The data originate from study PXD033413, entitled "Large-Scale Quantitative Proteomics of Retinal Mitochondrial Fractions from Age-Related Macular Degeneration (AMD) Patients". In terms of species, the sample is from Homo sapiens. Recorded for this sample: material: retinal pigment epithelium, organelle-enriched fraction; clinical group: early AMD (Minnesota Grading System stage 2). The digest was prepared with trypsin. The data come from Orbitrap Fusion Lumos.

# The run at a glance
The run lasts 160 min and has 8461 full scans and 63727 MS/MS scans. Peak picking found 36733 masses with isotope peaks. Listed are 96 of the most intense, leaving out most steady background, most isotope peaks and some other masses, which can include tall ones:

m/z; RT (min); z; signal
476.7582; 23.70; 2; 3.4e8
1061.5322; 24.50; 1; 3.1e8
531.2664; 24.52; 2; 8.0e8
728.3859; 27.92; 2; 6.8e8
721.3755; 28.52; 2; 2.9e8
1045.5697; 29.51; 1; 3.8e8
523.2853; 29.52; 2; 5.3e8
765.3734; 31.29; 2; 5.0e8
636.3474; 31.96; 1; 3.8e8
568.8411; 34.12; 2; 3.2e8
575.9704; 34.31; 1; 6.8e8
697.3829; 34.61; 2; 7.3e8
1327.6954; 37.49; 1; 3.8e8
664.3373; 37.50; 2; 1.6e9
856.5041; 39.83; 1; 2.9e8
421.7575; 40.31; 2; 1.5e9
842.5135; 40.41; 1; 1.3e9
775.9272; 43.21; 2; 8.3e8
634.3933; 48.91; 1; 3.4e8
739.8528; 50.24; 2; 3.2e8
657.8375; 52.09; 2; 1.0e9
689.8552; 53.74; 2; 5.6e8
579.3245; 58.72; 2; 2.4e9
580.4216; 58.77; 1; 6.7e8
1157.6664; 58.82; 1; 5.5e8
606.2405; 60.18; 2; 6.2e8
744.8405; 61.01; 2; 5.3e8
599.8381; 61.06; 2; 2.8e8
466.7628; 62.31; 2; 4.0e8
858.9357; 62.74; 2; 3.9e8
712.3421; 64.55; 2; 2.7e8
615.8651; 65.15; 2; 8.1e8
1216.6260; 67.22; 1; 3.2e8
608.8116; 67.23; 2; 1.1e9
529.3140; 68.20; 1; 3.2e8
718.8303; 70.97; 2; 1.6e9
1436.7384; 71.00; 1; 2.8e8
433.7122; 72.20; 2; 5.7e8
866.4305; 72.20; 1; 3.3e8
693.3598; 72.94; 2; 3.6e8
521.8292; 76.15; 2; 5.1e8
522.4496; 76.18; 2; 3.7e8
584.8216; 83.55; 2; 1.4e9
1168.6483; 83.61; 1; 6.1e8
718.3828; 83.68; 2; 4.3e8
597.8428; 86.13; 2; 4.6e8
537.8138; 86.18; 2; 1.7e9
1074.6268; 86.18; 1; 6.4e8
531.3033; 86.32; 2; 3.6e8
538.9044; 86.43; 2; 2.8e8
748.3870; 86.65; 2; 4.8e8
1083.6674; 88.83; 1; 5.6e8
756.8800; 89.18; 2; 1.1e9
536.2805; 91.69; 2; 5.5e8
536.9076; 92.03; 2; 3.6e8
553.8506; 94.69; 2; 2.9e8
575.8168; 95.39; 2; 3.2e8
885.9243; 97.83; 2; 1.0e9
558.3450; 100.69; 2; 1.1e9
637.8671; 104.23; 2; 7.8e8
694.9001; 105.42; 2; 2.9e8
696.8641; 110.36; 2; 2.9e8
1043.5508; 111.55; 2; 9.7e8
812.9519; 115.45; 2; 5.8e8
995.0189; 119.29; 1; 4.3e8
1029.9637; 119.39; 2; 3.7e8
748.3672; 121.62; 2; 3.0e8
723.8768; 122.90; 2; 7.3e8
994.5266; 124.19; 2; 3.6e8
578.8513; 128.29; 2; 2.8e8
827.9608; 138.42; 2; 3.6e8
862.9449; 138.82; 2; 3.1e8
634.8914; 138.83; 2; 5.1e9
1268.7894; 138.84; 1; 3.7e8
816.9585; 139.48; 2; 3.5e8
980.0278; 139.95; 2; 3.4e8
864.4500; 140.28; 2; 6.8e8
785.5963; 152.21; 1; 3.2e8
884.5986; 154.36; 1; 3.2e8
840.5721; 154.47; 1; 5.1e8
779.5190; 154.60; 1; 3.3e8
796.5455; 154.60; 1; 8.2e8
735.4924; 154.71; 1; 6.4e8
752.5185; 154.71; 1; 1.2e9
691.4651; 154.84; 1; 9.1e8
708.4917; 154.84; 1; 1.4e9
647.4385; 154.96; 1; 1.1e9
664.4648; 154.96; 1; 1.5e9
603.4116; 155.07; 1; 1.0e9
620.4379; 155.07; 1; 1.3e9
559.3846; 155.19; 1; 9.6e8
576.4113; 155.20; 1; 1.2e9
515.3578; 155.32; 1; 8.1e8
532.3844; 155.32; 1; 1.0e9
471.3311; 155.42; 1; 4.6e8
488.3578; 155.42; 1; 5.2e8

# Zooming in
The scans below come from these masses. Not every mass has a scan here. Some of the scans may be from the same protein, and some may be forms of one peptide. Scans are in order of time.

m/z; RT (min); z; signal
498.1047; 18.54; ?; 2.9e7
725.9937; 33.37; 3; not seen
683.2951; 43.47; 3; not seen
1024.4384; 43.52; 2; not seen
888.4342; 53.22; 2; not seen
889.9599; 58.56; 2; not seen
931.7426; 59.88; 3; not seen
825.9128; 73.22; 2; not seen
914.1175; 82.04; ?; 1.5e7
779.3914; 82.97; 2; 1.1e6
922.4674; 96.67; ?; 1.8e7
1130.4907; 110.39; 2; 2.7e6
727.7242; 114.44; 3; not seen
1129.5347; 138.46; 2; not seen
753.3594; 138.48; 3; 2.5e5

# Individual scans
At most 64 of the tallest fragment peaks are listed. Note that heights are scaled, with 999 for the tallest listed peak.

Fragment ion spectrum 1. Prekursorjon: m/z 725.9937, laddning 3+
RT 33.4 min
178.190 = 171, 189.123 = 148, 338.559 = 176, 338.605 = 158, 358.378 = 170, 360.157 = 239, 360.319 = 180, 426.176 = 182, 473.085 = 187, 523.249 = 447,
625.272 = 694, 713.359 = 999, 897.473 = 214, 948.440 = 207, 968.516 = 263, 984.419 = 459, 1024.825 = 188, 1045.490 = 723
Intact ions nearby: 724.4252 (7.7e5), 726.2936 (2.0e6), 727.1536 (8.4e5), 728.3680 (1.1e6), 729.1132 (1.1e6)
Peaks accounted for: 948.440 (y(8)), 1045.490 (y(9)), 523.249 (y(9)^2+), 426.176 (b(4)), 625.272 (b(6)), 984.419 (b(9)), 360.157 (internal PFD)
Candidate: SNSHAQPFDFPDDNQNSKK
Est. probability: 90%
Runners-up: none

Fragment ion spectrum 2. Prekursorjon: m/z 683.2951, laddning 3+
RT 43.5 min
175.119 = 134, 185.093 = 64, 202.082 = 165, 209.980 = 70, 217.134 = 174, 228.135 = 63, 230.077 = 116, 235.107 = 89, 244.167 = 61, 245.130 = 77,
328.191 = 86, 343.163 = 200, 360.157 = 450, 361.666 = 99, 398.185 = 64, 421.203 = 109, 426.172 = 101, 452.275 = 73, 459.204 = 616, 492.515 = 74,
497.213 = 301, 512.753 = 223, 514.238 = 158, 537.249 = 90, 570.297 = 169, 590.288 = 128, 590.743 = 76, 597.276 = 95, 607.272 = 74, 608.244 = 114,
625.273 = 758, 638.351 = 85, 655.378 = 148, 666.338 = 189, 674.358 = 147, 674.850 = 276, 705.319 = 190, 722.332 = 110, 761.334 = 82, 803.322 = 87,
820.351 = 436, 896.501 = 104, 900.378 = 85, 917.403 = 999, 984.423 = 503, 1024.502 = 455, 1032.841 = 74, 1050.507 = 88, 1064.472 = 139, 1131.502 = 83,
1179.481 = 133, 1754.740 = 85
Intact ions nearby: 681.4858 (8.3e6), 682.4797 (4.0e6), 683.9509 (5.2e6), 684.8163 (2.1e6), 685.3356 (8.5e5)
Against scan 1, this peptide measures about 128.10 Da lighter. The peaks in common include that scan's b(4), b(6) and b(9). Shifted by that mass, divided by the ion's charge: that scan's y(8) to 820.351 (y(7) here), y(9) to 917.403 (y(8) here), y(9)^2+ to 459.204 (y(8)^2+ here).
Peaks accounted for: 590.288 (y(5)), 705.319 (y(6)), 820.351 (y(7)), 917.403 (y(8)), 459.204 (y(8)^2+), 1064.472 (y(9)), 1179.481 (y(10)), 202.082 (b(2)), 426.172 (b(4)), 497.213 (b(5)), 625.273 (b(6)), 722.332 (b(7)), 361.666 (b(7)^2+), 984.423 (b(9)), 1131.502 (b(10)), 803.322 (y(7)-NH3), 900.378 (y(8)-NH3), 607.272 (b(6)-H2O), 608.244 (b(6)-NH3), 597.276 (a(6)), 217.134 (internal PF-CO), 230.077 (internal DN), 245.130 (internal PF), 360.157 (internal PFD)
Candidate: SNSHAQPFDFPDDNQNSK
Est. probability: 99%
Runners-up: none

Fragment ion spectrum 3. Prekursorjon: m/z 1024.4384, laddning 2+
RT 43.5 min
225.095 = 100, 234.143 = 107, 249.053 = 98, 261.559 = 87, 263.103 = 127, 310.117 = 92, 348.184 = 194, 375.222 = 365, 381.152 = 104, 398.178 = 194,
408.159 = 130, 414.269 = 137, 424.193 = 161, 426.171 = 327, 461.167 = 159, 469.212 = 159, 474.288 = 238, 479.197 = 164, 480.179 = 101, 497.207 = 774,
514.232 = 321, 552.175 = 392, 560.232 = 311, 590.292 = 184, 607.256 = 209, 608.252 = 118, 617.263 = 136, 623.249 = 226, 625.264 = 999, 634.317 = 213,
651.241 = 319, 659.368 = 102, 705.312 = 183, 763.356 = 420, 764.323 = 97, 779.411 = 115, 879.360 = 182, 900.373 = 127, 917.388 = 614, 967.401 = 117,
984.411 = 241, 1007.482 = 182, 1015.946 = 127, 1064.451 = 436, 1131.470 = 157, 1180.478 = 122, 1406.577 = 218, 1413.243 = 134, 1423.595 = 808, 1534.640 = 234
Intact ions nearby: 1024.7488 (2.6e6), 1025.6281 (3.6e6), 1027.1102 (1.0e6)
The same neutral mass as scan 2, in a different charge state and at about the same time. The peaks in common include scan 2's b(4), b(5), b(6), b(9), y(5), y(6), y(8) and y(9).
Peaks accounted for: 234.143 (y(2)), 348.184 (y(3)), 590.292 (y(5)), 705.312 (y(6)), 917.388 (y(8)), 1064.451 (y(9)), 1423.595 (y(12)), 426.171 (b(4)), 497.207 (b(5)), 625.264 (b(6)), 984.411 (b(9)), 1131.470 (b(10)), 900.373 (y(8)-NH3), 1406.577 (y(12)-NH3), 1534.640 (y(13)-NH3), 408.159 (b(4)-H2O), 479.197 (b(5)-H2O), 480.179 (b(5)-NH3), 607.256 (b(6)-H2O), 398.178 (a(4)), 469.212 (a(5)), 225.095 (internal SH), 263.103 (internal FD), 424.193 (internal SHAQ)
Candidate: SNSHAQPFDFPDDNQNSK
Est. probability: 99%
Runners-up: none

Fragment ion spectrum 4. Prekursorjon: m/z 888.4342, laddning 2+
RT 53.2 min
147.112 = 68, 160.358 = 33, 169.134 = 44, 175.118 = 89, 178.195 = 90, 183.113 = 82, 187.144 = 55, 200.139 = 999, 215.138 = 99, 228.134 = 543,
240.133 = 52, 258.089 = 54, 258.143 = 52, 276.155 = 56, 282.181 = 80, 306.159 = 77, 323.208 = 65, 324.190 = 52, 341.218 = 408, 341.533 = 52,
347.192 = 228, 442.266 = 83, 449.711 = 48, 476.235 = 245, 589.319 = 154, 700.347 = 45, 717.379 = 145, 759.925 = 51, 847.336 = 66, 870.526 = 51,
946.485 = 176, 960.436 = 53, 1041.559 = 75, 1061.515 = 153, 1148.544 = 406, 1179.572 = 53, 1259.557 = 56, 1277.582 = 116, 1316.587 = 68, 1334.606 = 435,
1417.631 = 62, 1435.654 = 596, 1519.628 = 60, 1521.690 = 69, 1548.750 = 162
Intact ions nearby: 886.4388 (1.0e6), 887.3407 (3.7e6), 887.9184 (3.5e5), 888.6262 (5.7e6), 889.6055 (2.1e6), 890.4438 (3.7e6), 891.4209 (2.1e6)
Peaks accounted for: 147.112 (y(1)), 276.155 (y(2)), 347.192 (y(3)), 476.235 (y(4)), 589.319 (y(5)), 717.379 (y(6)), 946.485 (y(8)), 1061.515 (y(9)), 1148.544 (y(10)), 1277.582 (y(11)), 1334.606 (y(12)), 1435.654 (y(13)), 1548.750 (y(14)), 228.134 (b(2)), 341.218 (b(3)), 442.266 (b(4)), 258.143 (y(2)-H2O), 700.347 (y(6)-NH3), 1316.587 (y(12)-H2O), 1417.631 (y(13)-H2O), 323.208 (b(3)-H2O), 324.190 (b(3)-NH3), 200.139 (a(2)), 187.144 (internal LT-CO), 215.138 (internal LT)
Candidate: NLLTGESDTQQIEAEK
Est. probability: 99%
Runners-up: none

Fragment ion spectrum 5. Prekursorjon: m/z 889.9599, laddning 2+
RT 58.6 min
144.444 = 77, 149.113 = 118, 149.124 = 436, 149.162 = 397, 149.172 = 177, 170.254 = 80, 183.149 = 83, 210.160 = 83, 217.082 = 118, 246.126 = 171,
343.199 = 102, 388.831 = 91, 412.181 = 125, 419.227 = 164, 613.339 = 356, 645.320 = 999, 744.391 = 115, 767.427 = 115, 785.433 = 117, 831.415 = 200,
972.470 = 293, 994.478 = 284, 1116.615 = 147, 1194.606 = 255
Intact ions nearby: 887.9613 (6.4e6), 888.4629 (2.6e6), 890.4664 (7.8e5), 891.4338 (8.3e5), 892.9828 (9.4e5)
Peaks accounted for: 419.227 (y(4)), 645.320 (y(6)), 744.391 (y(7)), 831.415 (y(8)), 994.478 (y(9)), 1194.606 (y(11)), 343.199 (b(3)), 785.433 (b(7)), 210.160 (b(2)-H2O), 767.427 (b(7)-H2O), 1116.615 (b(10)-H2O), 412.181 (internal PEGQ)
Candidate: KVDELSLYSVPEGQSK
Est. probability: 90%
Runners-up: none

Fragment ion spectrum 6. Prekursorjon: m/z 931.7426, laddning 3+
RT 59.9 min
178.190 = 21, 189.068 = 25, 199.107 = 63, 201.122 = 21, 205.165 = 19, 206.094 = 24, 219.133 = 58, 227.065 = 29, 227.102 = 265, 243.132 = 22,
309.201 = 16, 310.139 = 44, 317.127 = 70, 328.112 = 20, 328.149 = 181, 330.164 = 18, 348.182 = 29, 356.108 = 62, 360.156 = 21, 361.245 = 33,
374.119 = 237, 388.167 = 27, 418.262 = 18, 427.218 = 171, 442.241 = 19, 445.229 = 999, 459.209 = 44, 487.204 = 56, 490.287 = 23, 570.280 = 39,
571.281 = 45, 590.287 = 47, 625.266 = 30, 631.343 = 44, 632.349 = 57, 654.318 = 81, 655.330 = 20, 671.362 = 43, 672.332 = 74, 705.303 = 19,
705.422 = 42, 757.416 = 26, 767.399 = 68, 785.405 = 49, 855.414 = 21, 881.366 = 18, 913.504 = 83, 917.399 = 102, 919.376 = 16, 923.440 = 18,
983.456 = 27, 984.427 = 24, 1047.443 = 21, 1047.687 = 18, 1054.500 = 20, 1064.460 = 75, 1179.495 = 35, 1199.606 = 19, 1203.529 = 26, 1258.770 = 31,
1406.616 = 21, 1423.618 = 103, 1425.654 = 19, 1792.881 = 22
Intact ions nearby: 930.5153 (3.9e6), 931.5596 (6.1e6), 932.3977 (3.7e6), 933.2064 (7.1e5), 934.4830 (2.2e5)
Compared with scan 2, the neutral mass is about 745.34 Da heavier. Shared peaks include that scan's y(5), y(6), y(8), y(8)^2+, y(9) and y(10).
Peaks accounted for: 348.182 (y(3)), 590.287 (y(5)), 705.303 (y(6)), 917.399 (y(8)), 459.209 (y(8)^2+), 1064.460 (y(9)), 1179.495 (y(10)), 1423.618 (y(12)), 1203.529 (y(22)^2+), 189.068 (b(2)), 317.127 (b(3)), 388.167 (b(4)), 1047.443 (y(9)-NH3)
Candidate: MGQAGSTISNSHAQPFDFPDDNQNSK
Est. probability: 90%
Runners-up: none

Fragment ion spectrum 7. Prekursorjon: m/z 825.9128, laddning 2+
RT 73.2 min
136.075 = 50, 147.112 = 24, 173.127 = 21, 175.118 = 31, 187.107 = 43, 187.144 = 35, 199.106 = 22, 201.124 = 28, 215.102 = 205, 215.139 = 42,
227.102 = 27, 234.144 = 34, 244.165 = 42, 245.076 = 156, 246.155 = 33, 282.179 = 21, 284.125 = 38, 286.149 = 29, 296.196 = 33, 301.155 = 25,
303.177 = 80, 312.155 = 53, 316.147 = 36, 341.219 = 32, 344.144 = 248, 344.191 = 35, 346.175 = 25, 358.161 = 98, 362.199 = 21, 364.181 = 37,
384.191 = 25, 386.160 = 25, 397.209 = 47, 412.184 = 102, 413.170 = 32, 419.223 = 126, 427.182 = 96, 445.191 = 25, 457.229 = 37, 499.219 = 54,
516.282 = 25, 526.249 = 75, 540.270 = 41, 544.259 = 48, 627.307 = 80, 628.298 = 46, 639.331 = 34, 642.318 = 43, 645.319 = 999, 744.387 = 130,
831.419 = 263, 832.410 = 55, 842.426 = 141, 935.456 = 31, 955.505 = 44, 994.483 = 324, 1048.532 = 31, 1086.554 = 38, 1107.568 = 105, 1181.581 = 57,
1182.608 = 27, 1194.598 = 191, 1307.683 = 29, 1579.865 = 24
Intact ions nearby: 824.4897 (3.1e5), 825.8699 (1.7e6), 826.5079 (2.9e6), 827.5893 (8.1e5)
Relative to scan 5, this peptide measures about 128.09 Da lighter. Recurring here: that scan's y(4), y(6), y(7), y(8), y(9) and y(11). Moved by the same mass: that scan's b(3) to 215.102 (b(2) here).
Peaks accounted for: 147.112 (y(1)), 234.144 (y(2)), 362.199 (y(3)), 419.223 (y(4)), 645.319 (y(6)), 744.387 (y(7)), 831.419 (y(8)), 994.483 (y(9)), 1107.568 (y(10)), 1194.598 (y(11)), 1307.683 (y(12)), 215.102 (b(2)), 344.144 (b(3)), 457.229 (b(4)), 544.259 (b(5)), 344.191 (y(3)-H2O), 627.307 (y(6)-H2O), 628.298 (y(6)-NH3), 364.181 (y(7)-NH3^2+), 526.249 (b(5)-H2O), 639.331 (b(6)-H2O), 187.107 (a(2)), 316.147 (a(3)), 173.127 (internal LS-CO), 199.106 (internal PE-CO), 201.124 (internal LS), 227.102 (internal PE), 245.076 (internal DE), 284.125 (internal PEG), 358.161 (internal DEL), 412.184 (internal PEGQ), 445.191 (internal DELS), 136.075 (Y immonium)
Candidate: VDELSLYSVPEGQSK
Est. probability: 99%
Runners-up: none

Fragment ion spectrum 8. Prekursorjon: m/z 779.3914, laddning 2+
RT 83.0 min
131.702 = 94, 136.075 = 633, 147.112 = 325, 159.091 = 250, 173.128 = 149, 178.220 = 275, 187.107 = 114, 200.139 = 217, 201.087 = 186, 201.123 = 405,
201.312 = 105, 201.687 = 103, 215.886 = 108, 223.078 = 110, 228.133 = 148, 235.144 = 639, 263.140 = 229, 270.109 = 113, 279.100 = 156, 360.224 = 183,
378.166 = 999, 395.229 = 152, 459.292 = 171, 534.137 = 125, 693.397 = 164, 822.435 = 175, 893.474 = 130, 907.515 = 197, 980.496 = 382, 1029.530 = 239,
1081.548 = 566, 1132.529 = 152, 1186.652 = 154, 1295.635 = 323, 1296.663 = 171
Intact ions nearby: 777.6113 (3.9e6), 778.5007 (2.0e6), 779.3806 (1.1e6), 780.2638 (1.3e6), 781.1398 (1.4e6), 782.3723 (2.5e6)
Peaks accounted for: 147.112 (y(1)), 360.224 (y(3)), 459.292 (y(4)), 693.397 (y(6)), 822.435 (y(7)), 893.474 (y(8)), 980.496 (y(9)), 1081.548 (y(10)), 1295.635 (y(12)), 263.140 (b(2)), 378.166 (b(3)), 235.144 (a(2)), 173.128 (internal VT-CO), 201.087 (internal AE), 201.123 (internal VT), 279.100 (internal YD), 136.075 (Y immonium)
Candidate: VYDVTSAESFVNVK
Est. probability: 99%
Runners-up: none

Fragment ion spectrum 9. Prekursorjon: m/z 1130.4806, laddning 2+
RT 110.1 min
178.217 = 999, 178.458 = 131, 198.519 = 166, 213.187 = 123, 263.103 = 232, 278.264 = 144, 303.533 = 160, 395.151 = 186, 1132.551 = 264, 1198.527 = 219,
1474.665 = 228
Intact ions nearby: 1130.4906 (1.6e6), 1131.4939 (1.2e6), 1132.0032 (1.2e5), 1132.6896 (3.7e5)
Peaks accounted for: 1198.527 (y(10)), 1474.665 (y(12))
Candidate: C[Carbamidomethyl]HNTEGSYLC[Carbamidomethyl]TC[Carbamidomethyl]PAGYTLR
Est. probability: 60%
Runners-up: none

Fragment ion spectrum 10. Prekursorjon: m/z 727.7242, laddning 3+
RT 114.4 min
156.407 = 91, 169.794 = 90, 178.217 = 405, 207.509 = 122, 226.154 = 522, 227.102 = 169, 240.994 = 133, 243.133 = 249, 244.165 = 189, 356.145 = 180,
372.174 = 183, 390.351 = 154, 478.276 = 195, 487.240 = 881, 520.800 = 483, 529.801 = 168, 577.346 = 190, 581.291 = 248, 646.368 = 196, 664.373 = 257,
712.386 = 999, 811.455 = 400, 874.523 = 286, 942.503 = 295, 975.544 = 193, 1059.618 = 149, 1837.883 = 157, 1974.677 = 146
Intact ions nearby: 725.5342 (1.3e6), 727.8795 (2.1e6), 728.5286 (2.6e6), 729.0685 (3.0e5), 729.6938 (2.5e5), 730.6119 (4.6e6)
Peaks accounted for: 487.240 (y(4)), 712.386 (y(6)), 811.455 (y(7)), 942.503 (y(8)), 478.276 (b(4)), 577.346 (b(5)), 664.373 (b(6)), 874.523 (b(8)), 243.133 (y(2)-H2O), 372.174 (y(3)-H2O), 646.368 (b(6)-H2O), 529.801 (b(10)-H2O^2+), 226.154 (internal PK), 227.102 (internal PE), 356.145 (internal PEE), 581.291 (internal PKPEE)
Candidate: QVHLVSPLTTYMVPKPEEI
Est. probability: 99%
Runners-up: none

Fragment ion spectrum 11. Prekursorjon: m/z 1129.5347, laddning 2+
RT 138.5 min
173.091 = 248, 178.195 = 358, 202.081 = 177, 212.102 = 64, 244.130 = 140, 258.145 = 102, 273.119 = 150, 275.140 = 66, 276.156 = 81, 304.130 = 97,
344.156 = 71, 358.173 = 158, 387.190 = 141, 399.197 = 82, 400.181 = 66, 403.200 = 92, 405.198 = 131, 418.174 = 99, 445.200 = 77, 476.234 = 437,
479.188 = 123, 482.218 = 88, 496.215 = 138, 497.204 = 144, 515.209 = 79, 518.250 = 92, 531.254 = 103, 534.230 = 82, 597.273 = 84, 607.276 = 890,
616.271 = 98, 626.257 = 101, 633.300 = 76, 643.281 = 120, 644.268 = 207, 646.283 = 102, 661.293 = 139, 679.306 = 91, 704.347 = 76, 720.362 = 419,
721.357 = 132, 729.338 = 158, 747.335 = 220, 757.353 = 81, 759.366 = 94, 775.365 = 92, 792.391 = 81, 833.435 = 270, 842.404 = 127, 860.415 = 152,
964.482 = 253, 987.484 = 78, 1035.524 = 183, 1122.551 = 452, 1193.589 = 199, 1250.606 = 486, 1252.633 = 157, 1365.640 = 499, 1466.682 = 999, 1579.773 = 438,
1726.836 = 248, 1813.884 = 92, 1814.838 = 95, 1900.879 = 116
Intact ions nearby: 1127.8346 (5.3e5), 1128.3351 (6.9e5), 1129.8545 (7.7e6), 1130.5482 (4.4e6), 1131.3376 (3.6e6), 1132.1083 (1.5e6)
Peaks accounted for: 276.156 (y(2)), 405.198 (y(3)), 476.234 (y(4)), 607.276 (y(5)), 720.362 (y(6)), 833.435 (y(7)), 964.482 (y(8)), 1035.524 (y(9)), 1122.551 (y(10)), 1193.589 (y(11)), 1250.606 (y(12)), 1365.640 (y(13)), 1466.682 (y(14)), 1579.773 (y(15)), 1726.836 (y(16)), 1813.884 (y(17)), 1900.879 (y(18)), 173.091 (b(2)), 244.130 (b(3)), 358.173 (b(4)), 445.200 (b(5)), 679.306 (b(7)), 792.391 (b(8)), 258.145 (y(2)-H2O), 387.190 (y(3)-H2O), 515.209 (b(6)-NH3), 661.293 (b(7)-H2O), 775.365 (b(8)-NH3), 202.081 (internal NS), 273.119 (internal ANS), 344.156 (internal AANS), 403.200 (internal SAML)
Candidate: TAANSSFLTDGASAMLIMAEEK
Est. probability: 99%
Runners-up: none

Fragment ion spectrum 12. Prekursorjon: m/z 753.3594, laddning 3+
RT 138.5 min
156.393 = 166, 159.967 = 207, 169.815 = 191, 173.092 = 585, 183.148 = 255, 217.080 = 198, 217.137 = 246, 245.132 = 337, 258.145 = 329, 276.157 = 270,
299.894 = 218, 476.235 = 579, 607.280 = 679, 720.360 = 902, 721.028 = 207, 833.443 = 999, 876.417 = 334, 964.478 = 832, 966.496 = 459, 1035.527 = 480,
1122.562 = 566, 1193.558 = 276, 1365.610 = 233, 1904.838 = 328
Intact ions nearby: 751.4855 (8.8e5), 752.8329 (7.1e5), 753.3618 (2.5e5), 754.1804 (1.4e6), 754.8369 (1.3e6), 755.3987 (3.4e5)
The same neutral mass as scan 11, at another charge and at about the same time. Shared peaks include scan 11's y(2), y(4), y(5), y(6), y(7), y(8), y(9) and y(10).
Peaks accounted for: 276.157 (y(2)), 476.235 (y(4)), 607.280 (y(5)), 720.360 (y(6)), 833.443 (y(7)), 964.478 (y(8)), 1035.527 (y(9)), 1122.562 (y(10)), 173.092 (b(2)), 258.145 (y(2)-H2O), 876.417 (b(9)-NH3), 217.080 (internal TD), 217.137 (internal ML-CO), 245.132 (internal ML)
Candidate: TAANSSFLTDGASAMLIMAEEK
Est. probability: 90%
Runners-up: none

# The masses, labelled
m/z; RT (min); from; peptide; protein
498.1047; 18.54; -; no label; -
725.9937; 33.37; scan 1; SNSHAQPFDFPDDNQNSKK; GJA1
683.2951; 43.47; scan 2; SNSHAQPFDFPDDNQNSK; GJA1
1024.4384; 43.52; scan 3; SNSHAQPFDFPDDNQNSK; GJA1
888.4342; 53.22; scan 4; NLLTGESDTQQIEAEK; CLPTM1L
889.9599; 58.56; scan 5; KVDELSLYSVPEGQSK; APOO
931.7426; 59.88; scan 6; MGQAGSTISNSHAQPFDFPDDNQNSK; GJA1
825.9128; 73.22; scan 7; VDELSLYSVPEGQSK; APOO
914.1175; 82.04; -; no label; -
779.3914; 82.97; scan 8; VYDVTSAESFVNVK; RAB35
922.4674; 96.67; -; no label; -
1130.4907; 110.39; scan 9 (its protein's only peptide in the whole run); C[Carbamidomethyl]HNTEGSYLC[Carbamidomethyl]TC[Carbamidomethyl]PAGYTLR (uncertain); FBN3, if the peptide is right (rests on one peptide)
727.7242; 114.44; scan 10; QVHLVSPLTTYMVPKPEEI; CLPTM1L
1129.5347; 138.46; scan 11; TAANSSFLTDGASAMLIMAEEK; HADHB
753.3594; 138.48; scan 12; TAANSSFLTDGASAMLIMAEEK; HADHB

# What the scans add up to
- Scans 1, 2, 3 and 6: 3 peptides of Gap junction alpha-1 protein (GJA1, P17302). These scans cover residues 320-346 of its 382 residues.
- Scans 4 and 10: 2 peptides of Lipid scramblase CLPTM1L (CLPTM1L, Q96KA5). These scans cover residues 123-157 of its 538 residues.
- Scans 5 and 7: 2 peptides of MICOS complex subunit MIC26 (APOO, Q9BUR5). These scans cover residues 36-51 of its 198 residues.